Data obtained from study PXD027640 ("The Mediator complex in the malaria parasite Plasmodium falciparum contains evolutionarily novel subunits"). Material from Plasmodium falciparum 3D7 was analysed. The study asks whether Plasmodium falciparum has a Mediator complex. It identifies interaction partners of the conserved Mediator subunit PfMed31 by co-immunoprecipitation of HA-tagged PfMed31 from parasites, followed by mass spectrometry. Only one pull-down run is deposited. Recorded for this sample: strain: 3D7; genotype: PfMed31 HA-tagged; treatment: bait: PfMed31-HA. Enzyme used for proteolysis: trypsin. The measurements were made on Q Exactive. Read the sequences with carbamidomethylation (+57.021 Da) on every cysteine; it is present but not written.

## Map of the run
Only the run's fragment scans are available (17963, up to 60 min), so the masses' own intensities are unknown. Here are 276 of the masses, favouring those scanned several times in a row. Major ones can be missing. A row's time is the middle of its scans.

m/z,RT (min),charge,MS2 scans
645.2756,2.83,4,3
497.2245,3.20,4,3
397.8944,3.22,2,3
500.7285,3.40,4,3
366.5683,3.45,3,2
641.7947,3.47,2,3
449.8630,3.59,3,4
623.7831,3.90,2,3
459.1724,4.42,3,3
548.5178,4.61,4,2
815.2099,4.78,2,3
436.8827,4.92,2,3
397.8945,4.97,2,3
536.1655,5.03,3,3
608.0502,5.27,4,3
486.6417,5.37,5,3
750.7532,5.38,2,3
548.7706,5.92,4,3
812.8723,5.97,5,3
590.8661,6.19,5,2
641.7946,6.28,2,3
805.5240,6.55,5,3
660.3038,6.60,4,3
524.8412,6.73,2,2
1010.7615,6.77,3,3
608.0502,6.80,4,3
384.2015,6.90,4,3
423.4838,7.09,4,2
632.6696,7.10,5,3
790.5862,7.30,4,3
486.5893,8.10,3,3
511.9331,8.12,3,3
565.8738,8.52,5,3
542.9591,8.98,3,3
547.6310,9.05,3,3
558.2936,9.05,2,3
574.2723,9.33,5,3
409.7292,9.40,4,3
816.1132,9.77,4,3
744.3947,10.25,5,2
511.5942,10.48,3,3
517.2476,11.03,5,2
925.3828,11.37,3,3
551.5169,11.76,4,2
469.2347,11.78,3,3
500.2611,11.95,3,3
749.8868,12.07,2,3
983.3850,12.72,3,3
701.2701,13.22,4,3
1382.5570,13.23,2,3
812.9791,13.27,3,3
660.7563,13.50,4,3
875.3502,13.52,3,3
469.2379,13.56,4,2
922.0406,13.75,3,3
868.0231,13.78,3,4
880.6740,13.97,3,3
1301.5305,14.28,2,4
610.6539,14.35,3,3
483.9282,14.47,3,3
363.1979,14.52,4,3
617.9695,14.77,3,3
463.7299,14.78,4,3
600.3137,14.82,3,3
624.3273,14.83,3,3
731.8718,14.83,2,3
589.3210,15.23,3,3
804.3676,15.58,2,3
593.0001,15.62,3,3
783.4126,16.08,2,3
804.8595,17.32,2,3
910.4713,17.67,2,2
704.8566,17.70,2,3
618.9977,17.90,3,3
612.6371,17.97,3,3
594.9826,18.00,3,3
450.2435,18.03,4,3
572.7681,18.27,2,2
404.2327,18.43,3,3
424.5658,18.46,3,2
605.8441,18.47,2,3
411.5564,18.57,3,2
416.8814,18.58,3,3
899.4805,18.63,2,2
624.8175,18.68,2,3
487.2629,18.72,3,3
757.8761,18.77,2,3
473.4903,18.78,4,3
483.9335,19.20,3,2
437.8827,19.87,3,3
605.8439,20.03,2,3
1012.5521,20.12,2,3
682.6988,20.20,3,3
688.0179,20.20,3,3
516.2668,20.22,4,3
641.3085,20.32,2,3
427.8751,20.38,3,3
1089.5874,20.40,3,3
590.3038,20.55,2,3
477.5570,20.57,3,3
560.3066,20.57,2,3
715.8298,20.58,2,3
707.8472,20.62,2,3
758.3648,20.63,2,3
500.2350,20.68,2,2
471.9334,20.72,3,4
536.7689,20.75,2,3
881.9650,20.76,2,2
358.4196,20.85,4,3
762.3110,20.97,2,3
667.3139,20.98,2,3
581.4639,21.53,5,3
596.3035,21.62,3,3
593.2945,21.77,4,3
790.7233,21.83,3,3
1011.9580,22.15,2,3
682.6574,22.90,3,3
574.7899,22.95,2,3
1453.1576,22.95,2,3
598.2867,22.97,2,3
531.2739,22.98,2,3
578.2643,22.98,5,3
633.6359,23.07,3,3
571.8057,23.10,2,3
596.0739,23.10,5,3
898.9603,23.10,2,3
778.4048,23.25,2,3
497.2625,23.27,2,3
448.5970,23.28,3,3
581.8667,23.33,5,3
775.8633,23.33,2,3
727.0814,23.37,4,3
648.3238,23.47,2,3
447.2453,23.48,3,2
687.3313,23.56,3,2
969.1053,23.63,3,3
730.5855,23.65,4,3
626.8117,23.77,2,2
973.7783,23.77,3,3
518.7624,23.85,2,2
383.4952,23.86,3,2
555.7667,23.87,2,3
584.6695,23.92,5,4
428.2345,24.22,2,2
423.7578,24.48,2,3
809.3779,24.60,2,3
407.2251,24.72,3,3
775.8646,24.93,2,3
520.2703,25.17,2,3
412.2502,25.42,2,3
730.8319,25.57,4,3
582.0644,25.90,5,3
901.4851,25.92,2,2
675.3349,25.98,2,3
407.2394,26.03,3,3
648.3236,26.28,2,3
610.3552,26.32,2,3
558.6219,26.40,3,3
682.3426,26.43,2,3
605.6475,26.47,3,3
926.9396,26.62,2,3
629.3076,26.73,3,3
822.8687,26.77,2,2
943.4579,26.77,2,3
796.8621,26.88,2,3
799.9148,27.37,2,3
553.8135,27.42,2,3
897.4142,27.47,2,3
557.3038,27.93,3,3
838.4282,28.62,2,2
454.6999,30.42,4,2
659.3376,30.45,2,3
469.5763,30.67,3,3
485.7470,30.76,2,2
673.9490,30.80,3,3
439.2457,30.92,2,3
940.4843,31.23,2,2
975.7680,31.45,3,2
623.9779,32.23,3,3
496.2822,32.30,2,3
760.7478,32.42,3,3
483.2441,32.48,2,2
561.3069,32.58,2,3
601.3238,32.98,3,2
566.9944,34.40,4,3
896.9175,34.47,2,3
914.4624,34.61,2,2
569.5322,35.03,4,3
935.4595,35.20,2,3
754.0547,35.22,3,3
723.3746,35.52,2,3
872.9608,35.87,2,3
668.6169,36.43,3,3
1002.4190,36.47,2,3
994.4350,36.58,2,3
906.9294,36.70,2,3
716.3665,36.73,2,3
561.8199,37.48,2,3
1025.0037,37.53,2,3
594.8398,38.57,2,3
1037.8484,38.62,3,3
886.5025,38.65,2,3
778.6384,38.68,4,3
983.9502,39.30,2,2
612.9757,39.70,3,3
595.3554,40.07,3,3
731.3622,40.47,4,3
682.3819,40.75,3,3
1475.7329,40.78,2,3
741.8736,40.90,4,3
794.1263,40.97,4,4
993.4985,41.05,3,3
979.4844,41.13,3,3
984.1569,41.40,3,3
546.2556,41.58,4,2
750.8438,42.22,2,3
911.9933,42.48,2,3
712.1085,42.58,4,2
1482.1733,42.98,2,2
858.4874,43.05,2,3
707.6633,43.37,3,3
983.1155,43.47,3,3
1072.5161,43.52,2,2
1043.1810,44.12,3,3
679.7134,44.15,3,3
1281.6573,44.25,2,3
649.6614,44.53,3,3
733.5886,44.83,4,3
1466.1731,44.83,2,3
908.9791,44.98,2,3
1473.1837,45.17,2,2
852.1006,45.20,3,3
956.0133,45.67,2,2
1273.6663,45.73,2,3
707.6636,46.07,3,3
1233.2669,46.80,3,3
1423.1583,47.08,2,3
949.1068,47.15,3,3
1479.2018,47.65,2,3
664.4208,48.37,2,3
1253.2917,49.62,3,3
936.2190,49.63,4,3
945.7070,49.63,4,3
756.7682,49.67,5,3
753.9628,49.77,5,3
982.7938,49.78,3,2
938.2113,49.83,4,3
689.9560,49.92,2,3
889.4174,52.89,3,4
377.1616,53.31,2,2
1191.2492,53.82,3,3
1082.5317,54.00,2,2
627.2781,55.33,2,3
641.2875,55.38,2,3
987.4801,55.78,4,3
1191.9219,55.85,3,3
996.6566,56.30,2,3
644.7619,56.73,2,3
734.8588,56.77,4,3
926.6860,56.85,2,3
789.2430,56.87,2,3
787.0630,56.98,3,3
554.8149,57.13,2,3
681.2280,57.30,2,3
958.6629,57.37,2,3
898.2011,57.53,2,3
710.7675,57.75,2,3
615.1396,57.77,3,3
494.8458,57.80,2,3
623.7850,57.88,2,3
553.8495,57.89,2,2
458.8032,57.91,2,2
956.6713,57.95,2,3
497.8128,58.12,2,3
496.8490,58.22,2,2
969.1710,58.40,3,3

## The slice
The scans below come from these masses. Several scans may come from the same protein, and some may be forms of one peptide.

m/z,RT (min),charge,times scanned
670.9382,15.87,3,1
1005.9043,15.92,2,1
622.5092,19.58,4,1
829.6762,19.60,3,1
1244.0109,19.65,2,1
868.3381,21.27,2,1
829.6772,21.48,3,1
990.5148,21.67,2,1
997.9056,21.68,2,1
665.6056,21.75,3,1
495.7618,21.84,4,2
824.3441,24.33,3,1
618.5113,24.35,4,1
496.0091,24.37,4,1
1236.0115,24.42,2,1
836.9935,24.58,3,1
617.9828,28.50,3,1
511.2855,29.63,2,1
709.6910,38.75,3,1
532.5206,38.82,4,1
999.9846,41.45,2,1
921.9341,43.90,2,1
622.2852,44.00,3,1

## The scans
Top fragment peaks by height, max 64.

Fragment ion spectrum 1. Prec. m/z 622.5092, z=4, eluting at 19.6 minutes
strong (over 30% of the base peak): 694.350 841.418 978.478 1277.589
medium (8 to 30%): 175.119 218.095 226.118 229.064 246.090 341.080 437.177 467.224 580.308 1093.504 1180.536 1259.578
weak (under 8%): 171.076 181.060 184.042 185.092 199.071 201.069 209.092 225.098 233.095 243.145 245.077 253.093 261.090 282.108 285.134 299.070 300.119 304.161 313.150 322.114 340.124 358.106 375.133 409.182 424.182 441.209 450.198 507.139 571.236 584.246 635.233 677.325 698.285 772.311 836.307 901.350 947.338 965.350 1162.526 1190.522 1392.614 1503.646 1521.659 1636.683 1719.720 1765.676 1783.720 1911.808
Rank 1: NMESNKM[+15.9949]DEDPSDHFNIYER
P(correct): 99%
Next best: none found
Protein: DnaJ protein, putative (PF3D7_0629200, C6KTC7)
Peak assignments: 175.119 is y1, 304.161 is y2, 467.224 is y3, 580.308 is y4, 694.350 is y5, 841.418 is y6, 978.478 is y7, 1093.504 is y8, 1180.536 is y9, 1277.589 is y10, 1392.614 is y11, 1521.659 is y12, 1636.683 is y13, 1783.720 is y14, 1911.808 is y15, 246.090 is b2, 375.133 is b3, 450.198 is y3-NH3, 677.325 is y5-NH3, 1162.526 is y9-H2O, 1259.578 is y10-H2O, 1503.646 is y12-H2O, 1719.720 is y14-CH4SO, 229.064 is b2-NH3, 358.106 is b3-NH3, 218.095 is a2, 185.092 is int(PS), 225.098 is int(DH-CO), 233.095 is int(ME-CO), 243.145 is int(NK), 245.077 is int(DE), 253.093 is int(DH), 261.090 is int(ME), 282.108 is int(DPS-H2O), 285.134 is int(HF), 300.119 is int(DPS), 322.114 is int(SDH-H2O), 340.124 is int(SDH), 437.177 is int(PSDH), 507.139 is int(M[+15.9949]DED), 584.246 is int(PSDHF), 698.285 is int(PSDHFN)

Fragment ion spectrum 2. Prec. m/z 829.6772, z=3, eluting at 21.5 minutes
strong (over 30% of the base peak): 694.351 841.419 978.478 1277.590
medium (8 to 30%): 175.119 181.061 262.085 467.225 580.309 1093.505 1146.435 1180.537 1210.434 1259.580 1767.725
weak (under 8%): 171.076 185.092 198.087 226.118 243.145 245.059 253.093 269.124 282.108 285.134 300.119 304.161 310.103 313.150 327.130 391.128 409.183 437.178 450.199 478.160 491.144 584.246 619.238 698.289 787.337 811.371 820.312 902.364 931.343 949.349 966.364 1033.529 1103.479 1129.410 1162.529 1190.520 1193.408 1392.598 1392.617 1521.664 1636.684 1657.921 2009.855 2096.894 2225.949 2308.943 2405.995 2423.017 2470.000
Same neutral mass as scan 1, at another charge, but 2 min later. A modification may sit on another residue here, which would move the fragments between the two sites. Shared peaks include scan 1's y6, y7, y8, y9, y10, y11, y12 and y13.
Rank 1: NM[+15.9949]ESNKMDEDPSDHFNIYER
P(correct): 99%
Next best: none found
Protein: DnaJ protein, putative (PF3D7_0629200, C6KTC7)
Peak assignments: 175.119 is y1, 304.161 is y2, 467.225 is y3, 580.309 is y4, 694.351 is y5, 841.419 is y6, 978.478 is y7, 1093.505 is y8, 1180.537 is y9, 1277.590 is y10, 1392.617 is y11, 1521.664 is y12, 1636.684 is y13, 1767.725 is y14, 2009.855 is y16, 2096.894 is y17, 2225.949 is y18, 262.085 is b2, 391.128 is b3, 478.160 is b4, 966.364 is b8, 1210.434 is b10, 450.199 is y3-NH3, 1162.529 is y9-H2O, 1259.580 is y10-H2O, 198.087 is b2-CH4SO, 245.059 is b2-NH3, 327.130 is b3-CH4SO, 787.337 is b7-CH4SO, 902.364 is b8-CH4SO, 1146.435 is b10-CH4SO, 1193.408 is b10-NH3, 185.092 is int(PS), 243.145 is int(NK), 253.093 is int(DH), 282.108 is int(DPS-H2O), 285.134 is int(HF), 300.119 is int(DPS), 437.178 is int(PSDH), 491.144 is int(MDED), 584.246 is int(PSDHF), 698.289 is int(PSDHFN)

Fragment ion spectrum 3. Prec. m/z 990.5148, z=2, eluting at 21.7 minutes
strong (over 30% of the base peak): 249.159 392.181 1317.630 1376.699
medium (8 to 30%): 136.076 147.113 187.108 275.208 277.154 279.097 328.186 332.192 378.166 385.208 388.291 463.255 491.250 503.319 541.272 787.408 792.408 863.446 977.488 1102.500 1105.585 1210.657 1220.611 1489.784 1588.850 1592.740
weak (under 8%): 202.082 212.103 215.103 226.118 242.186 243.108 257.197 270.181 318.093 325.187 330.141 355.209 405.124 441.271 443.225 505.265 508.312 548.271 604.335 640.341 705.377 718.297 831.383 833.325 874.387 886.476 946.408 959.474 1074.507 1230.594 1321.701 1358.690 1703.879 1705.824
Rank 1: LYDVLGVDKNASSDDIKK
P(correct): 99%
Next best: none found
Protein: DnaJ protein, putative (PF3D7_0629200, C6KTC7)
Peak assignments: 147.113 is y1, 275.208 is y2, 388.291 is y3, 503.319 is y4, 705.377 is y6, 792.408 is y7, 863.446 is y8, 977.488 is y9, 1105.585 is y10, 1220.611 is y11, 1376.699 is y13, 1489.784 is y14, 1588.850 is y15, 1703.879 is y16, 277.154 is b2, 392.181 is b3, 491.250 is b4, 604.335 is b5, 1592.740 is b15, 1705.824 is b16, 257.197 is y2-H2O, 959.474 is y9-H2O, 1358.690 is y13-H2O, 249.159 is a2, 463.255 is a4, 187.108 is int(DV-CO), 215.103 is int(DV), 242.186 is int(IK), 270.181 is int(VLG), 279.097 is int(YD), 318.093 is int(SDD), 328.186 is int(DVL), 378.166 is int(YDV), 385.208 is int(DVLG), 405.124 is int(SSDD), 136.076 is Y immonium

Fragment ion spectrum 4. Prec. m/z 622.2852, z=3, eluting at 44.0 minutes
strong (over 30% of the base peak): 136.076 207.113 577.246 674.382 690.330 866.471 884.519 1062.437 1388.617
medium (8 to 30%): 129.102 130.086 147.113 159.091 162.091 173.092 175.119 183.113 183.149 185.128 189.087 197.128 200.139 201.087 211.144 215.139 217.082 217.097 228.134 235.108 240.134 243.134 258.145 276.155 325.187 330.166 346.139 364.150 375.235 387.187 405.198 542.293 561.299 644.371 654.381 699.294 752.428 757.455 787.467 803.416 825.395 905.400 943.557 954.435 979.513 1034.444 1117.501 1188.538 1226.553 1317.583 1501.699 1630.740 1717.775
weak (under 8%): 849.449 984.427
Rank 1: FSEIAEAYEILGDEEK, carrying a sodium ion in place of a proton (+21.982 Da) at an undetermined site
P(correct): 90%
Next best: none found
Protein: DnaJ protein, putative (PF3D7_0629200, C6KTC7)
Peak assignments: 147.113 is y1, 276.155 is y2, 405.198 is y3, 577.246 is y5, 690.330 is y6, 803.416 is y7, 954.435 is y8, 1117.501 is y9, 1188.538 is y10, 1317.583 is y11, 1388.617 is y12, 1501.699 is y13, 1630.740 is y14, 1717.775 is y15, 235.108 is b2, 364.150 is b3, 1062.437 is b9, 129.102 is y1-H2O, 130.086 is y1-NH3, 258.145 is y2-H2O, 387.187 is y3-H2O, 217.097 is b2-H2O, 346.139 is b3-H2O, 207.113 is a2, 1034.444 is a9, 173.092 is int(AE-CO), 185.128 is int(IA), 189.087 is int(SE-CO), 201.087 is int(AE), 215.139 is int(EI-CO), 217.082 is int(SE), 243.134 is int(EI), 330.166 is int(SEI), 136.076 is Y immonium

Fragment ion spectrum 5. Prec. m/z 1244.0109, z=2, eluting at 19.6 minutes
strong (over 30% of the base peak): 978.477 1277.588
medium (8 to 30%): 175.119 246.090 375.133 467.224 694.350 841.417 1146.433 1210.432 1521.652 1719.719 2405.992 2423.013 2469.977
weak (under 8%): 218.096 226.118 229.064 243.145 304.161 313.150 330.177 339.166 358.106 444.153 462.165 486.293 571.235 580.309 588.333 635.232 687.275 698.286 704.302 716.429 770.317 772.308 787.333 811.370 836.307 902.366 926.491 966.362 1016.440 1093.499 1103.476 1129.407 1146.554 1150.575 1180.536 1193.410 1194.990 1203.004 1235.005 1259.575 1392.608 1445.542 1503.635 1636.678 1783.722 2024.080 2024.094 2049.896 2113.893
The same neutral mass as scan 1, in a different charge state and at about the same time. Shared peaks include that scan's y7, y8, y9, y10, y11, y12, y13 and y14.
Rank 1: NMESNKM[+15.9949]DEDPSDHFNIYER
P(correct): 99%
Next best: none found
Protein: DnaJ protein, putative (PF3D7_0629200, C6KTC7)
Peak assignments: 175.119 is y1, 304.161 is y2, 467.224 is y3, 580.309 is y4, 694.350 is y5, 841.417 is y6, 978.477 is y7, 1093.499 is y8, 1180.536 is y9, 1277.588 is y10, 1392.608 is y11, 1521.652 is y12, 1636.678 is y13, 1783.722 is y14, 246.090 is b2, 375.133 is b3, 462.165 is b4, 704.302 is b6, 966.362 is b8, 1210.432 is b10, 1259.575 is y10-H2O, 1503.635 is y12-H2O, 1719.719 is y14-CH4SO, 229.064 is b2-NH3, 358.106 is b3-NH3, 444.153 is b4-H2O, 687.275 is b6-NH3, 787.333 is b7-CH4SO, 902.366 is b8-CH4SO, 1146.433 is b10-CH4SO, 1193.410 is b10-NH3, 1445.542 is b13-CH4SO, 218.096 is a2, 1235.005 is precursor-H2O²⁺, 243.145 is int(NK), 330.177 is int(SNK), 698.286 is int(PSDHFN)

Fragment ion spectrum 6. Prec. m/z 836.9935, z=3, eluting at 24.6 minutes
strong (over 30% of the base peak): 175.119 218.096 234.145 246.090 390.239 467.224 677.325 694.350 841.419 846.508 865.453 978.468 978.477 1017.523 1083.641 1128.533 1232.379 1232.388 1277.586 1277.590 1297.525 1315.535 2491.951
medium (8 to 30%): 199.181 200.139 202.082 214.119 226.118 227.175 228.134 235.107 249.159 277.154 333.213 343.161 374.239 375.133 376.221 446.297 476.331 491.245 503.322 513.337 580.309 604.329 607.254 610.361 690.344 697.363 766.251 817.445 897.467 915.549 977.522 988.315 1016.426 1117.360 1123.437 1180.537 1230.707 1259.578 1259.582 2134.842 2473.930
Compared with scan 2, this peptide measures about 21.95 Da heavier. Shared peaks include scan 2's y1, y3, y4, y5, y6, y7, y9 and y10. Moved by the same mass: that scan's b8 to 988.315, b10 to 1232.388.
Rank 1: NMESNKMDEDPSDHFNIYER plus a calcium ion in place of two protons (+37.947 Da), site not determined
P(correct): 90%
Next best: none found
Protein: DnaJ protein, putative (PF3D7_0629200, C6KTC7)
Peak assignments: 175.119 is y1, 467.224 is y3, 580.309 is y4, 694.350 is y5, 841.419 is y6, 978.477 is y7, 1180.537 is y9, 1277.590 is y10, 2134.842 is y17, 246.090 is b2, 375.133 is b3, 988.315 is b8, 1117.360 is b9, 1232.388 is b10, 766.251 is b13²⁺, 677.325 is y5-NH3, 1259.582 is y10-H2O, 1123.437 is y18-H2O²⁺, 218.096 is a2

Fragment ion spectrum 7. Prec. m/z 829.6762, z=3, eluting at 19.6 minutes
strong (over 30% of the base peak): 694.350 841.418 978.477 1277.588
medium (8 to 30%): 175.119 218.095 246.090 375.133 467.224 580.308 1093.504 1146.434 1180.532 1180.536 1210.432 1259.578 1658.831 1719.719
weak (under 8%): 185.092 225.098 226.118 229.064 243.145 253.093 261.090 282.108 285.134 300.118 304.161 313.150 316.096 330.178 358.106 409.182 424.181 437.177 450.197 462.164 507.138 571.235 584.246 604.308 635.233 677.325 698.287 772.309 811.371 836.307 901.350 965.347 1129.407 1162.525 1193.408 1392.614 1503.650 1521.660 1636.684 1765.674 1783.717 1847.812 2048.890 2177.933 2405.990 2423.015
The same neutral mass as scan 5, at another charge and at about the same time. Recurring here: that scan's y7, y8, y9, y10, y11, y12, y13 and y14.
Rank 1: NMESNKM[+15.9949]DEDPSDHFNIYER
P(correct): 99%
Next best: none found
Protein: DnaJ protein, putative (PF3D7_0629200, C6KTC7)
Peak assignments: 175.119 is y1, 304.161 is y2, 467.224 is y3, 580.308 is y4, 694.350 is y5, 841.418 is y6, 978.477 is y7, 1093.504 is y8, 1180.536 is y9, 1277.588 is y10, 1392.614 is y11, 1521.660 is y12, 1636.684 is y13, 1783.717 is y14, 246.090 is b2, 375.133 is b3, 462.164 is b4, 1210.432 is b10, 450.197 is y3-NH3, 677.325 is y5-NH3, 1162.525 is y9-H2O, 1259.578 is y10-H2O, 1503.650 is y12-H2O, 1719.719 is y14-CH4SO, 1847.812 is y15-CH4SO, 2048.890 is y17-CH4SO, 2177.933 is y18-CH4SO, 229.064 is b2-NH3, 358.106 is b3-NH3, 1146.434 is b10-CH4SO, 1193.408 is b10-NH3, 218.095 is a2, 185.092 is int(PS), 225.098 is int(DH-CO), 243.145 is int(NK), 253.093 is int(DH), 261.090 is int(ME), 282.108 is int(DPS-H2O), 285.134 is int(HF), 300.118 is int(DPS), 330.178 is int(SNK), 437.177 is int(PSDH), 507.138 is int(M[+15.9949]DED), 584.246 is int(PSDHF), 698.287 is int(PSDHFN)

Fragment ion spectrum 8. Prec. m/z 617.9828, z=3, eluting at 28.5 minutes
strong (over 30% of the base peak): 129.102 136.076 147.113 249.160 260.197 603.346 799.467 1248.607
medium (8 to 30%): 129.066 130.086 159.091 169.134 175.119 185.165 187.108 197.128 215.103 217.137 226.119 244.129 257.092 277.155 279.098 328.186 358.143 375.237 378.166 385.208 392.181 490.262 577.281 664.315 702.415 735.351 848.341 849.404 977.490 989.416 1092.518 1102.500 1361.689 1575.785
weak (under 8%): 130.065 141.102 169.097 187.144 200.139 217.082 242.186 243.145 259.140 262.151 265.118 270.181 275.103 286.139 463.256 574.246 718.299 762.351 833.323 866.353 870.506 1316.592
Against scan 3, the neutral mass is about 128.09 Da lighter. Recurring here: scan 3's b2, b3 and y1. Moved by the same mass: that scan's y3 to 260.197 (y2 here), y6 to 577.281 (y5 here), y7 to 664.315 (y6 here), y8 to 735.351 (y7 here), y10 to 977.490 (y9 here).
Rank 1: LYDVLGVDKNASSDDIK
P(correct): 99%
Next best: none found
Protein: DnaJ protein, putative (PF3D7_0629200, C6KTC7)
Peak assignments: 147.113 is y1, 260.197 is y2, 577.281 is y5, 664.315 is y6, 735.351 is y7, 977.490 is y9, 1092.518 is y10, 1248.607 is y12, 1361.689 is y13, 1575.785 is y15, 277.155 is b2, 392.181 is b3, 129.102 is y1-H2O, 130.086 is y1-NH3, 242.186 is y2-H2O, 249.160 is a2, 187.108 is int(DV-CO), 215.103 is int(DV), 243.145 is int(KN), 244.129 is int(DK), 270.181 is int(VLG), 279.098 is int(YD), 328.186 is int(DVL), 378.166 is int(YDV), 385.208 is int(DVLG), 136.076 is Y immonium

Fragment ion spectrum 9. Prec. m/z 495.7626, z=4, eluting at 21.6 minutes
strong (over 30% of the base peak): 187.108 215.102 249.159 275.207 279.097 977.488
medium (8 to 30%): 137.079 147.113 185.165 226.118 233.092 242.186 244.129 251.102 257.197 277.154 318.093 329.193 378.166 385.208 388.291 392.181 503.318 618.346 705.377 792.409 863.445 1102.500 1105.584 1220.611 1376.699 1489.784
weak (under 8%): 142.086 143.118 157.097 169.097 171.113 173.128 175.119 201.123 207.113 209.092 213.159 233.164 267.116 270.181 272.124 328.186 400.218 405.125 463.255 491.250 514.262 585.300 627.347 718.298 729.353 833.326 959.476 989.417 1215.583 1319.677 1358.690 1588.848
Same neutral mass as scan 3, in a different charge state and at about the same time. Shared peaks include scan 3's y7, y8, y9, y10, y11, y13, y14 and y15.
Rank 1: LYDVLGVDKNASSDDIKK
P(correct): 99%
Next best: none found
Protein: DnaJ protein, putative (PF3D7_0629200, C6KTC7)
Peak assignments: 147.113 is y1, 275.207 is y2, 388.291 is y3, 503.318 is y4, 618.346 is y5, 705.377 is y6, 792.409 is y7, 863.445 is y8, 977.488 is y9, 1105.584 is y10, 1220.611 is y11, 1319.677 is y12, 1376.699 is y13, 1489.784 is y14, 1588.848 is y15, 277.154 is b2, 392.181 is b3, 491.250 is b4, 257.197 is y2-H2O, 959.476 is y9-H2O, 1358.690 is y13-H2O, 249.159 is a2, 463.255 is a4, 143.118 is int(LG-CO), 157.097 is int(GV), 171.113 is int(LG), 185.165 is int(VL-CO), 187.108 is int(DV-CO), 213.159 is int(VL), 215.102 is int(DV), 242.186 is int(IK), 244.129 is int(DK), 251.102 is int(YD-CO), 270.181 is int(VLG), 272.124 is int(GVD), 279.097 is int(YD), 318.093 is int(SDD), 328.186 is int(DVL), 378.166 is int(YDV), 385.208 is int(DVLG), 400.218 is int(GVDK), 405.125 is int(SSDD)

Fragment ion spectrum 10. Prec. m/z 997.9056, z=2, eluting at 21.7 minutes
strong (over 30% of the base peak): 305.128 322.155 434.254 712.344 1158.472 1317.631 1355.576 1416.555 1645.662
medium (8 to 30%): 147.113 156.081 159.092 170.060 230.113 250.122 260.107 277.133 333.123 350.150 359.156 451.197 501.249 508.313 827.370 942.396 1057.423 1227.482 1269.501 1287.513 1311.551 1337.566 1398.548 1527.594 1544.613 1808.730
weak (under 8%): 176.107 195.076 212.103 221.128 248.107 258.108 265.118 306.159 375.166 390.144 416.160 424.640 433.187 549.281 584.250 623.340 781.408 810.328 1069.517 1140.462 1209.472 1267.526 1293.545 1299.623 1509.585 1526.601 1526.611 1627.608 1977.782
Rank 1: WYTQEETDDDYDRMK
P(correct): 99%
Next best: none found
Protein: DnaJ protein, putative (PF3D7_0629200, C6KTC7)
Peak assignments: 147.113 is y1, 434.254 is y3, 549.281 is y4, 712.344 is y5, 827.370 is y6, 942.396 is y7, 1057.423 is y8, 1158.472 is y9, 1287.513 is y10, 1416.555 is y11, 1544.613 is y12, 1645.662 is y13, 1808.730 is y14, 350.150 is b2, 451.197 is b3, 1140.462 is y9-H2O, 1269.501 is y10-H2O, 1398.548 is y11-H2O, 1526.611 is y12-H2O, 1527.594 is y12-NH3, 433.187 is b3-H2O, 322.155 is a2, 212.103 is int(TQ-H2O), 230.113 is int(TQ), 258.108 is int(QE), 265.118 is int(YT), 359.156 is int(TQE), 159.092 is W immonium

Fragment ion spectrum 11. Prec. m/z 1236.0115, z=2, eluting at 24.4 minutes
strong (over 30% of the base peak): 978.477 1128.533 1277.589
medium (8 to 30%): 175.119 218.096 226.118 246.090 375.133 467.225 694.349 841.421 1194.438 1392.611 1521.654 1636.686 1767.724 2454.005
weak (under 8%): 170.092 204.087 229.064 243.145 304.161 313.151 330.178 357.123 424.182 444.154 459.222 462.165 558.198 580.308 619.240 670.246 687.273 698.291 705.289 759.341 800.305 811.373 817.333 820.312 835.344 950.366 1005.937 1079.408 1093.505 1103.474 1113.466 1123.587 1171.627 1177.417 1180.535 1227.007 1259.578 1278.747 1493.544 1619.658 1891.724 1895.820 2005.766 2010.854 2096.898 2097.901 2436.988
Compared with scan 7, this peptide measures about 16.00 Da lighter. Recurring here: that scan's y6, y7, y8, y9, y10, y11, y12 and y13. Shifted by that mass: that scan's b10 to 1194.438, y14 to 1767.724.
Rank 1: NMESNKMDEDPSDHFNIYER
P(correct): 99%
Next best: none found
Protein: DnaJ protein, putative (PF3D7_0629200, C6KTC7)
Peak assignments: 175.119 is y1, 304.161 is y2, 467.225 is y3, 580.308 is y4, 694.349 is y5, 841.421 is y6, 978.477 is y7, 1093.505 is y8, 1180.535 is y9, 1277.589 is y10, 1392.611 is y11, 1521.654 is y12, 1636.686 is y13, 1767.724 is y14, 1895.820 is y15, 2096.898 is y17, 1113.466 is y18²⁺, 246.090 is b2, 375.133 is b3, 462.165 is b4, 835.344 is b7, 950.366 is b8, 1079.408 is b9, 1194.438 is b10, 1493.544 is b13, 1891.724 is b16, 1259.578 is y10-H2O, 1619.658 is y13-NH3, 229.064 is b2-NH3, 357.123 is b3-H2O, 444.154 is b4-H2O, 558.198 is b5-H2O, 687.273 is b6-NH3, 817.333 is b7-H2O, 1177.417 is b10-NH3, 218.096 is a2, 1227.007 is precursor-H2O²⁺, 243.145 is int(NK), 330.178 is int(SNK), 459.222 is int(ESNK), 698.291 is int(PSDHFN)

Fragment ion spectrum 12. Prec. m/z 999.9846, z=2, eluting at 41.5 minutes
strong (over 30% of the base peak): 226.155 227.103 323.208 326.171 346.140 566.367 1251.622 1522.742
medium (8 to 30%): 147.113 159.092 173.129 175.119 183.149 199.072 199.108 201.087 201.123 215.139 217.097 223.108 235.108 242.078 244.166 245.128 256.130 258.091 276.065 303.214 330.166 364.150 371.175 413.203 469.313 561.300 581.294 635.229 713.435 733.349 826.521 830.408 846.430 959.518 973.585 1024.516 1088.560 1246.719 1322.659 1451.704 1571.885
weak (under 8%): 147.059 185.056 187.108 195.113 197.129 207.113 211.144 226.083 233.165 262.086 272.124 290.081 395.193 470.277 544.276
Against scan 4, the neutral mass is about 134.12 Da heavier. The peaks in common include that scan's b2 and b3. Moved by the same mass: that scan's y8 to 1088.560 (y9 here), y9 to 1251.622 (y10 here), y10 to 1322.659 (y11 here), y11 to 1451.704 (y12 here), y12 to 1522.742 (y13 here).
Rank 1: FSEIAEAYEILGDEEKR
P(correct): 99%
Next best: none found
Protein: DnaJ protein, putative (PF3D7_0629200, C6KTC7)
Peak assignments: 175.119 is y1, 303.214 is y2, 561.300 is y4, 733.349 is y6, 846.430 is y7, 959.518 is y8, 1088.560 is y9, 1251.622 is y10, 1322.659 is y11, 1451.704 is y12, 1522.742 is y13, 235.108 is b2, 364.150 is b3, 544.276 is y4-NH3, 217.097 is b2-H2O, 346.140 is b3-H2O, 207.113 is a2, 272.124 is int(AEA), 330.166 is int(SEI)

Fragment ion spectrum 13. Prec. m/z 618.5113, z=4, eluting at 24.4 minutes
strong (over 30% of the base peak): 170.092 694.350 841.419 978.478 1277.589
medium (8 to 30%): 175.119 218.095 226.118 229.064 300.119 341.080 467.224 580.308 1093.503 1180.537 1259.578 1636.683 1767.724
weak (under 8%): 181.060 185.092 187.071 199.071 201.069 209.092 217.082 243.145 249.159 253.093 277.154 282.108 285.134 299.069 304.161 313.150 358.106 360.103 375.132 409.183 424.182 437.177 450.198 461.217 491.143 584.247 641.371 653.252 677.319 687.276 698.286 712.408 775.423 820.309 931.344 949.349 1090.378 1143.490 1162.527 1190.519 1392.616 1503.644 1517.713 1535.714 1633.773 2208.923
The same neutral mass as scan 11, in a different charge state and at about the same time. The peaks in common include scan 11's y6, y7, y8, y9, y10, y11, y13 and y14.
Rank 1: NMESNKMDEDPSDHFNIYER
P(correct): 99%
Next best: none found
Protein: DnaJ protein, putative (PF3D7_0629200, C6KTC7)
Peak assignments: 175.119 is y1, 304.161 is y2, 467.224 is y3, 580.308 is y4, 694.350 is y5, 841.419 is y6, 978.478 is y7, 1093.503 is y8, 1180.537 is y9, 1277.589 is y10, 1392.616 is y11, 1636.683 is y13, 1767.724 is y14, 375.132 is b3, 450.198 is y3-NH3, 677.319 is y5-NH3, 1162.527 is y9-H2O, 1259.578 is y10-H2O, 1503.644 is y12-H2O, 2208.923 is y18-NH3, 229.064 is b2-NH3, 358.106 is b3-NH3, 687.276 is b6-NH3, 218.095 is a2, 185.092 is int(PS), 199.071 is int(ES-H2O), 217.082 is int(ES), 243.145 is int(NK), 249.159 is int(IY-CO), 253.093 is int(DH), 277.154 is int(IY), 282.108 is int(DPS-H2O), 285.134 is int(HF), 300.119 is int(DPS), 360.103 is int(DED), 437.177 is int(PSDH), 461.217 is int(SNKM), 491.143 is int(MDED), 584.247 is int(PSDHF), 698.286 is int(PSDHFN)

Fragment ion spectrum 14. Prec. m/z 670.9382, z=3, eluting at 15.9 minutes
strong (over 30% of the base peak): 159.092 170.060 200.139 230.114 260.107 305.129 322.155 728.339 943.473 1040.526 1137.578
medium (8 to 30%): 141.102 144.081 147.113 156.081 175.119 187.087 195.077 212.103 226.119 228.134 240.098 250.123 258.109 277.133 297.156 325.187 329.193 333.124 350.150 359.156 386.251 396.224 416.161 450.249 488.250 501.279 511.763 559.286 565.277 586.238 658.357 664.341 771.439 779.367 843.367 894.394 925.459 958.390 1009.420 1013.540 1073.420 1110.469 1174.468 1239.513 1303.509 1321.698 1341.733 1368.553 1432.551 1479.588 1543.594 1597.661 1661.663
Against scan 10, this peptide measures about 16.00 Da heavier. The peaks in common include scan 10's b2 and y1. Moved by the same mass: scan 10's y3 to 450.249, y4 to 565.277, y5 to 728.339, y6 to 843.367, y7 to 958.390.
Rank 1: WYTQEETDDDYDRM[+15.9949]K
P(correct): 99%
Next best: none found
Protein: DnaJ protein, putative (PF3D7_0629200, C6KTC7)
Peak assignments: 147.113 is y1, 450.249 is y3, 565.277 is y4, 728.339 is y5, 843.367 is y6, 958.390 is y7, 1073.420 is y8, 1174.468 is y9, 1303.509 is y10, 1432.551 is y11, 1661.663 is y13, 350.150 is b2, 386.251 is y3-CH4SO, 501.279 is y4-CH4SO, 664.341 is y5-CH4SO, 779.367 is y6-CH4SO, 894.394 is y7-CH4SO, 1009.420 is y8-CH4SO, 1110.469 is y9-CH4SO, 1239.513 is y10-CH4SO, 1368.553 is y11-CH4SO, 1543.594 is y12-NH3, 1597.661 is y13-CH4SO, 322.155 is a2, 359.156 is int(TQE), 159.092 is W immonium

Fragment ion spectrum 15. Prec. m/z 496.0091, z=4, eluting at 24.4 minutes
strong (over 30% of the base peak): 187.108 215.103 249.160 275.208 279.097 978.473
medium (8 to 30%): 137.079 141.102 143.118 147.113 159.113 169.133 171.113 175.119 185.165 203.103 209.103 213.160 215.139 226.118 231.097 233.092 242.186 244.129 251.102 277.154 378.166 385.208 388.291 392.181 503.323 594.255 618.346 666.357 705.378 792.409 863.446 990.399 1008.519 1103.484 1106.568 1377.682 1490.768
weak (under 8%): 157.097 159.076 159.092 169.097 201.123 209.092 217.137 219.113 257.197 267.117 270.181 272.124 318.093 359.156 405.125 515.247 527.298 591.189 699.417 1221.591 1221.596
Against scan 9, this peptide measures about 0.99 Da heavier. Shared peaks include scan 9's y1, y2, y3, y4, y5, y6, y7 and y8. Shifted by that mass: scan 9's y9 to 978.473, y10 to 1106.568, y11 to 1221.596, y13 to 1377.682, y14 to 1490.768.
Rank 1: LYDVLGVDKN[+0.9840]ASSDDIKK
P(correct): 99%
Next best: none found
Protein: DnaJ protein, putative (PF3D7_0629200, C6KTC7)
Peak assignments: 147.113 is y1, 275.208 is y2, 388.291 is y3, 503.323 is y4, 618.346 is y5, 705.378 is y6, 792.409 is y7, 863.446 is y8, 978.473 is y9, 1106.568 is y10, 1221.596 is y11, 1377.682 is y13, 1490.768 is y14, 277.154 is b2, 392.181 is b3, 257.197 is y2-H2O, 249.160 is a2, 270.181 is int(VLG), 272.124 is int(GVD), 318.093 is int(SDD), 359.156 is int(DKN[+0.9840]), 378.166 is int(YDV), 385.208 is int(DVLG), 405.125 is int(SSDD)

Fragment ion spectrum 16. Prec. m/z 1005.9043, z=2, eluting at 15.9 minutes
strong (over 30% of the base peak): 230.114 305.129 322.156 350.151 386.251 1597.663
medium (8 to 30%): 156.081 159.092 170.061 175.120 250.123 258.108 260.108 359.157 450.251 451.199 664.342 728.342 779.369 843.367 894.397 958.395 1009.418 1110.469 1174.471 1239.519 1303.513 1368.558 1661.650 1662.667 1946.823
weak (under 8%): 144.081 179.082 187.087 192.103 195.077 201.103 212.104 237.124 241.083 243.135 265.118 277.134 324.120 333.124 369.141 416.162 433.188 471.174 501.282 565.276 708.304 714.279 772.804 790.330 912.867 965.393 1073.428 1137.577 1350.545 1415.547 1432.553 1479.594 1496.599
Same neutral mass as scan 14, in a different charge state and at about the same time. Recurring here: scan 14's y5, y6, y7, y8, y9, y10, y11 and y13.
Rank 1: WYTQEETDDDYDRM[+15.9949]K
P(correct): 99%
Next best: none found
Protein: DnaJ protein, putative (PF3D7_0629200, C6KTC7)
Peak assignments: 450.251 is y3, 565.276 is y4, 728.342 is y5, 843.367 is y6, 958.395 is y7, 1073.428 is y8, 1174.471 is y9, 1303.513 is y10, 1432.553 is y11, 1661.650 is y13, 912.867 is y14²⁺, 350.151 is b2, 451.199 is b3, 708.304 is b5, 386.251 is y3-CH4SO, 501.282 is y4-CH4SO, 664.342 is y5-CH4SO, 779.369 is y6-CH4SO, 894.397 is y7-CH4SO, 1009.418 is y8-CH4SO, 1110.469 is y9-CH4SO, 1239.519 is y10-CH4SO, 1368.558 is y11-CH4SO, 1597.663 is y13-CH4SO, 433.188 is b3-H2O, 322.156 is a2, 359.157 is int(TQE), 159.092 is W immonium, 1662.667 is y13 isotope

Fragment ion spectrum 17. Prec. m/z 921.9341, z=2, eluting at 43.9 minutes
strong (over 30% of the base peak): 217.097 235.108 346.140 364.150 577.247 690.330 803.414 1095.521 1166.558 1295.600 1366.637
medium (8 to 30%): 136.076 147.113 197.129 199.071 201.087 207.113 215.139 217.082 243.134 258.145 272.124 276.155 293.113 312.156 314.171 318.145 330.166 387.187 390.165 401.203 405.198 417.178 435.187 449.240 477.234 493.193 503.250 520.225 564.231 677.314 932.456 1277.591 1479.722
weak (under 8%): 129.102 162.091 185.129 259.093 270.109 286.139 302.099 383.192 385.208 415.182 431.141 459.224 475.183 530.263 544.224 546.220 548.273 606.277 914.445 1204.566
Against scan 4, this peptide measures about 21.98 Da lighter. Shared peaks include that scan's b2, b3, y1, y2, y3, y5, y6 and y7. Moved by the same mass: that scan's y8 to 932.456, y9 to 1095.521, y10 to 1166.558, y11 to 1295.600, y12 to 1366.637.
Rank 1: FSEIAEAYEILGDEEK
P(correct): 99%
Next best: none found
Protein: DnaJ protein, putative (PF3D7_0629200, C6KTC7)
Peak assignments: 147.113 is y1, 276.155 is y2, 405.198 is y3, 520.225 is y4, 577.247 is y5, 690.330 is y6, 803.414 is y7, 932.456 is y8, 1095.521 is y9, 1166.558 is y10, 1295.600 is y11, 1366.637 is y12, 1479.722 is y13, 235.108 is b2, 364.150 is b3, 477.234 is b4, 548.273 is b5, 677.314 is b6, 129.102 is y1-H2O, 258.145 is y2-H2O, 387.187 is y3-H2O, 914.445 is y8-H2O, 1277.591 is y11-H2O, 217.097 is b2-H2O, 346.140 is b3-H2O, 459.224 is b4-H2O, 530.263 is b5-H2O, 207.113 is a2, 449.240 is a4, 185.129 is int(IA), 199.071 is int(SE-H2O), 201.087 is int(AE), 215.139 is int(EI-CO), 217.082 is int(SE), 243.134 is int(EI), 259.093 is int(EE), 272.124 is int(AEA), 286.139 is int(LGD), 293.113 is int(YE), 302.099 is int(GDE), 312.156 is int(SEI-H2O), 314.171 is int(EIA), 330.166 is int(SEI), 385.208 is int(IAEA), 401.203 is int(SEIA), 415.182 is int(LGDE), 431.141 is int(GDEE), 435.187 is int(AEAY), 493.193 is int(EAYE), 136.076 is Y immonium

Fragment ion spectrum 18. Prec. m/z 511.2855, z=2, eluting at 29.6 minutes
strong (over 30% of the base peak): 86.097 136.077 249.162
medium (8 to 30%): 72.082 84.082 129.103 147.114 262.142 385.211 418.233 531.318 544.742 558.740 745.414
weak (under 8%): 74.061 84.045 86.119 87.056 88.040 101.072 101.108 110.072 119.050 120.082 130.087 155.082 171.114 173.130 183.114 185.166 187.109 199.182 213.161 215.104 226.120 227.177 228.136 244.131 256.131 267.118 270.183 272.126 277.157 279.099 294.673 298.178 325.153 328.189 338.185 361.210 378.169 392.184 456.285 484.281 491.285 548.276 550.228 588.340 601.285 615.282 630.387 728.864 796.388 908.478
Against scan 8, this peptide measures about 830.37 Da lighter. Recurring here: that scan's b2, b3 and y1. Shifted by that mass: scan 8's y10 to 262.142 (y2 here), y12 to 418.233 (y4 here), y13 to 531.318 (y5 here), y15 to 745.414 (y7 here).
Rank 1: LYDVLGVDK
P(correct): 90%
Next best: none found
Protein: DnaJ protein, putative (PF3D7_0629200, C6KTC7)
Peak assignments: 147.114 is y1, 262.142 is y2, 361.210 is y3, 418.233 is y4, 531.318 is y5, 630.387 is y6, 745.414 is y7, 908.478 is y8, 277.157 is b2, 392.184 is b3, 129.103 is y1-H2O, 130.087 is y1-NH3, 244.131 is y2-H2O, 249.162 is a2, 171.114 is int(LG), 185.166 is int(VL-CO), 187.109 is int(DV-CO), 213.161 is int(VL), 215.104 is int(DV), 270.183 is int(VLG), 272.126 is int(GVD), 279.099 is int(YD), 328.189 is int(DVL), 378.169 is int(YDV), 385.211 is int(DVLG), 72.082 is V immonium, 84.082 is K-NH3 immonium, 86.097 is L/I immonium, 88.040 is D immonium, 101.108 is K immonium, 136.077 is Y immonium

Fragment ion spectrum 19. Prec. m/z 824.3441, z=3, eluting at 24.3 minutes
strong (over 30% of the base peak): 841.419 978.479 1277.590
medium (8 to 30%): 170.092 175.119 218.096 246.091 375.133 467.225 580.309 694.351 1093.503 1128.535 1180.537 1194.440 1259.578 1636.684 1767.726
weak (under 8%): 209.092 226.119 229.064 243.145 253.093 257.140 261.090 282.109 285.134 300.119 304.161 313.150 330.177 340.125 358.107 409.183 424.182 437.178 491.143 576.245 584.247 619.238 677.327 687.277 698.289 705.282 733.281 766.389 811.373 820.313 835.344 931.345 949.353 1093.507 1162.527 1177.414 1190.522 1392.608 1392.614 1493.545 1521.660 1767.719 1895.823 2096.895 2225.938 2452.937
The same neutral mass as scan 11, in a different charge state and at about the same time. Shared peaks include that scan's y9, y10, y11, y12, y13, y14, y15 and y17.
Rank 1: NMESNKMDEDPSDHFNIYER
P(correct): 99%
Next best: none found
Protein: DnaJ protein, putative (PF3D7_0629200, C6KTC7)
Peak assignments: 175.119 is y1, 304.161 is y2, 467.225 is y3, 580.309 is y4, 694.351 is y5, 841.419 is y6, 978.479 is y7, 1093.507 is y8, 1180.537 is y9, 1277.590 is y10, 1392.614 is y11, 1521.660 is y12, 1636.684 is y13, 1767.726 is y14, 1895.823 is y15, 2096.895 is y17, 2225.938 is y18, 246.091 is b2, 375.133 is b3, 835.344 is b7, 1194.440 is b10, 1493.545 is b13, 677.327 is y5-NH3, 1162.527 is y9-H2O, 1259.578 is y10-H2O, 229.064 is b2-NH3, 358.107 is b3-NH3, 687.277 is b6-NH3, 1177.414 is b10-NH3, 218.096 is a2, 243.145 is int(NK), 253.093 is int(DH), 257.140 is int(HF-CO), 261.090 is int(ME), 282.109 is int(DPS-H2O), 285.134 is int(HF), 300.119 is int(DPS), 330.177 is int(SNK), 340.125 is int(SDH), 437.178 is int(PSDH), 491.143 is int(MDED), 584.247 is int(PSDHF), 698.289 is int(PSDHFN)

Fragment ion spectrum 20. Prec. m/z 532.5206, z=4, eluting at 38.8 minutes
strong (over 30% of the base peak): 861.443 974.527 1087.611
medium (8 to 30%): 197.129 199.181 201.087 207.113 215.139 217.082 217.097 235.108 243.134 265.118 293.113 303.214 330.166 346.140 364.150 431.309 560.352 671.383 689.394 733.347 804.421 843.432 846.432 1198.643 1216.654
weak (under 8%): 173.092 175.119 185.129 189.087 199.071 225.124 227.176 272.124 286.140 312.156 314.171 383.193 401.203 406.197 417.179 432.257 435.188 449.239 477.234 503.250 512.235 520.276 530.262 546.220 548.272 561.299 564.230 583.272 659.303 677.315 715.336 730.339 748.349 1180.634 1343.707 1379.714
Relative to scan 12, the neutral mass is about 128.10 Da heavier. Recurring here: that scan's b2 and b3. Moved by the same mass: scan 12's y1 to 303.214 (y2 here), y2 to 431.309 (y3 here), y4 to 689.394 (y5 here), y6 to 861.443 (y7 here), y7 to 974.527 (y8 here).
Rank 1: FSEIAEAYEILGDEEKRK
P(correct): 99%
Next best: none found
Protein: DnaJ protein, putative (PF3D7_0629200, C6KTC7)
Peak assignments: 303.214 is y2, 431.309 is y3, 560.352 is y4, 689.394 is y5, 804.421 is y6, 861.443 is y7, 974.527 is y8, 1087.611 is y9, 1216.654 is y10, 1379.714 is y11, 235.108 is b2, 364.150 is b3, 477.234 is b4, 548.272 is b5, 677.315 is b6, 748.349 is b7, 671.383 is y5-H2O, 843.432 is y7-H2O, 1198.643 is y10-H2O, 217.097 is b2-H2O, 346.140 is b3-H2O, 530.262 is b5-H2O, 659.303 is b6-H2O, 730.339 is b7-H2O, 207.113 is a2, 449.239 is a4, 520.276 is a5, 173.092 is int(AE-CO), 185.129 is int(IA), 189.087 is int(SE-CO), 199.071 is int(SE-H2O), 199.181 is int(IL-CO), 201.087 is int(AE), 215.139 is int(EI-CO), 217.082 is int(SE), 225.124 is int(EI-H2O), 227.176 is int(IL), 243.134 is int(EI), 265.118 is int(YE-CO), 272.124 is int(AEA), 286.140 is int(LGD), 293.113 is int(YE), 312.156 is int(SEI-H2O), 314.171 is int(EIA), 330.166 is int(SEI), 401.203 is int(SEIA), 406.197 is int(YEI), 435.188 is int(AEAY)

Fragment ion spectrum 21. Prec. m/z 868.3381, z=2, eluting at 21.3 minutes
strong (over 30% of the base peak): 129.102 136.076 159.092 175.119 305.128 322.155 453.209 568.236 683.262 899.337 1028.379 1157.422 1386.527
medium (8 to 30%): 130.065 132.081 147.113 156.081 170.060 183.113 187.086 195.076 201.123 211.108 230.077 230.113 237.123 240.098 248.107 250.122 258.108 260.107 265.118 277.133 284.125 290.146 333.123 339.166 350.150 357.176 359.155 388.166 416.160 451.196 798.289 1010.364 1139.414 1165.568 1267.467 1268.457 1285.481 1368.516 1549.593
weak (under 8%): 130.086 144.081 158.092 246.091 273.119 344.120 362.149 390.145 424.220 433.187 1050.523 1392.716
Against scan 10, this peptide measures about 259.13 Da lighter. Shared peaks include scan 10's b2 and b3. Moved by the same mass: scan 10's y3 to 175.119 (y1 here), y4 to 290.146 (y2 here), y5 to 453.209 (y3 here), y6 to 568.236 (y4 here), y7 to 683.262 (y5 here).
Rank 1: WYTQEETDDDYDR
P(correct): 99%
Next best: none found
Protein: DnaJ protein, putative (PF3D7_0629200, C6KTC7)
Peak assignments: 175.119 is y1, 290.146 is y2, 453.209 is y3, 568.236 is y4, 683.262 is y5, 798.289 is y6, 899.337 is y7, 1028.379 is y8, 1157.422 is y9, 1285.481 is y10, 1386.527 is y11, 1549.593 is y12, 350.150 is b2, 451.196 is b3, 158.092 is y1-NH3, 273.119 is y2-NH3, 1010.364 is y8-H2O, 1139.414 is y9-H2O, 1267.467 is y10-H2O, 1268.457 is y10-NH3, 1368.516 is y11-H2O, 433.187 is b3-H2O, 322.155 is a2, 230.113 is int(TQ), 237.123 is int(YT-CO), 240.098 is int(QE-H2O), 258.108 is int(QE), 265.118 is int(YT), 359.155 is int(TQE), 136.076 is Y immonium, 159.092 is W immonium

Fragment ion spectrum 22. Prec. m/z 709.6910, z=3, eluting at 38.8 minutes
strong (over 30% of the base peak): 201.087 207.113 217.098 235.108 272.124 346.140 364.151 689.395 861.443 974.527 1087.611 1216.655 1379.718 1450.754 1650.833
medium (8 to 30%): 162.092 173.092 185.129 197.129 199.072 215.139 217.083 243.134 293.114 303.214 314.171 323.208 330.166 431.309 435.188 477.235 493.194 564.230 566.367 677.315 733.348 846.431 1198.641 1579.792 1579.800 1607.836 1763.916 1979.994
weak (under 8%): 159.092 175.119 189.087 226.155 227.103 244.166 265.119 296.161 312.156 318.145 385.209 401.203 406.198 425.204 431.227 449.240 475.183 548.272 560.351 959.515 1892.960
Same neutral mass as scan 20, in a different charge state and at about the same time. Recurring here: scan 20's y3, y4, y5, y7, y8, y9, y10 and y11.
Rank 1: FSEIAEAYEILGDEEKRK
P(correct): 99%
Next best: none found
Protein: DnaJ protein, putative (PF3D7_0629200, C6KTC7)
Peak assignments: 303.214 is y2, 431.309 is y3, 560.351 is y4, 689.395 is y5, 861.443 is y7, 431.227 is y7²⁺, 974.527 is y8, 1087.611 is y9, 1216.655 is y10, 1379.718 is y11, 1450.754 is y12, 1579.800 is y13, 1650.833 is y14, 1763.916 is y15, 1892.960 is y16, 1979.994 is y17, 235.108 is b2, 364.151 is b3, 477.235 is b4, 548.272 is b5, 677.315 is b6, 1198.641 is y10-H2O, 217.098 is b2-H2O, 346.140 is b3-H2O, 207.113 is a2, 449.240 is a4, 173.092 is int(AE-CO), 185.129 is int(IA), 189.087 is int(SE-CO), 199.072 is int(SE-H2O), 201.087 is int(AE), 215.139 is int(EI-CO), 217.083 is int(SE), 243.134 is int(EI), 265.119 is int(YE-CO), 272.124 is int(AEA), 293.114 is int(YE), 296.161 is int(EIA-H2O), 312.156 is int(SEI-H2O), 314.171 is int(EIA), 330.166 is int(SEI), 385.209 is int(IAEA), 401.203 is int(SEIA), 406.198 is int(YEI), 435.188 is int(AEAY), 493.194 is int(EAYE)

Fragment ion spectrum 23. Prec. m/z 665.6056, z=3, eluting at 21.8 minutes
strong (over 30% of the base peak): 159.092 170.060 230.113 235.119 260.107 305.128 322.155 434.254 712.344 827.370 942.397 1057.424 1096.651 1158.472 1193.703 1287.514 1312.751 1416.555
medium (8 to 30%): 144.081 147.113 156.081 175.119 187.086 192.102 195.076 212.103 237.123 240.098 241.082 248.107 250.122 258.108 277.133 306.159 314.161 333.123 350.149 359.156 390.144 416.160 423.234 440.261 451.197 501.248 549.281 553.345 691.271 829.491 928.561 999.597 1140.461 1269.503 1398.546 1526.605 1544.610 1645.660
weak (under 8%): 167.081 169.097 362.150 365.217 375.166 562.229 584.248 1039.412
Same neutral mass as scan 10, at another charge and at about the same time. Shared peaks include scan 10's y6, y7, y8, y9, y10, y11, y12 and y13.
Rank 1: WYTQEETDDDYDRMK
P(correct): 99%
Next best: none found
Protein: DnaJ protein, putative (PF3D7_0629200, C6KTC7)
Peak assignments: 147.113 is y1, 434.254 is y3, 549.281 is y4, 712.344 is y5, 827.370 is y6, 942.397 is y7, 1057.424 is y8, 1158.472 is y9, 1287.514 is y10, 1416.555 is y11, 1544.610 is y12, 1645.660 is y13, 350.149 is b2, 451.197 is b3, 1039.412 is y8-H2O, 1140.461 is y9-H2O, 1269.503 is y10-H2O, 1398.546 is y11-H2O, 1526.605 is y12-H2O, 562.229 is b4-NH3, 691.271 is b5-NH3, 322.155 is a2, 212.103 is int(TQ-H2O), 230.113 is int(TQ), 240.098 is int(QE-H2O), 258.108 is int(QE), 359.156 is int(TQE), 159.092 is W immonium

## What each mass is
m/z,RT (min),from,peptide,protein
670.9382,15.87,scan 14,WYTQEETDDDYDRM[+15.9949]K,"DnaJ protein, putative (C6KTC7)"
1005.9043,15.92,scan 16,WYTQEETDDDYDRM[+15.9949]K,"DnaJ protein, putative (C6KTC7)"
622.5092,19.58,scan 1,NMESNKM[+15.9949]DEDPSDHFNIYER,"DnaJ protein, putative (C6KTC7)"
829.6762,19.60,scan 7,NMESNKM[+15.9949]DEDPSDHFNIYER,"DnaJ protein, putative (C6KTC7)"
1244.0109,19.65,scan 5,NMESNKM[+15.9949]DEDPSDHFNIYER,"DnaJ protein, putative (C6KTC7)"
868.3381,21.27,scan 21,WYTQEETDDDYDR,"DnaJ protein, putative (C6KTC7)"
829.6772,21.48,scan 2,NM[+15.9949]ESNKMDEDPSDHFNIYER,"DnaJ protein, putative (C6KTC7)"
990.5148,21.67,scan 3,LYDVLGVDKNASSDDIKK,"DnaJ protein, putative (C6KTC7)"
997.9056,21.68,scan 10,WYTQEETDDDYDRMK,"DnaJ protein, putative (C6KTC7)"
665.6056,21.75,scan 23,WYTQEETDDDYDRMK,"DnaJ protein, putative (C6KTC7)"
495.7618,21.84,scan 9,LYDVLGVDKNASSDDIKK,"DnaJ protein, putative (C6KTC7)"
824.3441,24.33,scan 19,NMESNKMDEDPSDHFNIYER,"DnaJ protein, putative (C6KTC7)"
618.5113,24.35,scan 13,NMESNKMDEDPSDHFNIYER,"DnaJ protein, putative (C6KTC7)"
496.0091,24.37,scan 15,LYDVLGVDKN[+0.9840]ASSDDIKK,"DnaJ protein, putative (C6KTC7)"
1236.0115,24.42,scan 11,NMESNKMDEDPSDHFNIYER,"DnaJ protein, putative (C6KTC7)"
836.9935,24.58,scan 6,"NMESNKMDEDPSDHFNIYER and a calcium ion in place of two protons (+37.947 Da), position not fixed by the fragments","DnaJ protein, putative (C6KTC7)"
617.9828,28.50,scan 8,LYDVLGVDKNASSDDIK,"DnaJ protein, putative (C6KTC7)"
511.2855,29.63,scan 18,LYDVLGVDK,"DnaJ protein, putative (C6KTC7)"
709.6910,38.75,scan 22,FSEIAEAYEILGDEEKRK,"DnaJ protein, putative (C6KTC7)"
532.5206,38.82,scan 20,FSEIAEAYEILGDEEKRK,"DnaJ protein, putative (C6KTC7)"
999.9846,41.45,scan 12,FSEIAEAYEILGDEEKR,"DnaJ protein, putative (C6KTC7)"
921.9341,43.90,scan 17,FSEIAEAYEILGDEEK,"DnaJ protein, putative (C6KTC7)"
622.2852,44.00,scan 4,FSEIAEAYEILGDEEK with a sodium ion in place of a proton (+21.982 Da) (unlocalised),"DnaJ protein, putative (C6KTC7)"

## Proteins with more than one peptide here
- Scans 1, 2, 3, 4, 5, 6, 7, 8, 9, 10, 11, 12, 13, 14, 15, 16, 17, 18, 19, 20, 21, 22 and 23: 9 peptides of DnaJ protein, putative (PF3D7_0629200, C6KTC7). These scans cover residues 33-65, 88-105 and 117-136 of its 380 residues.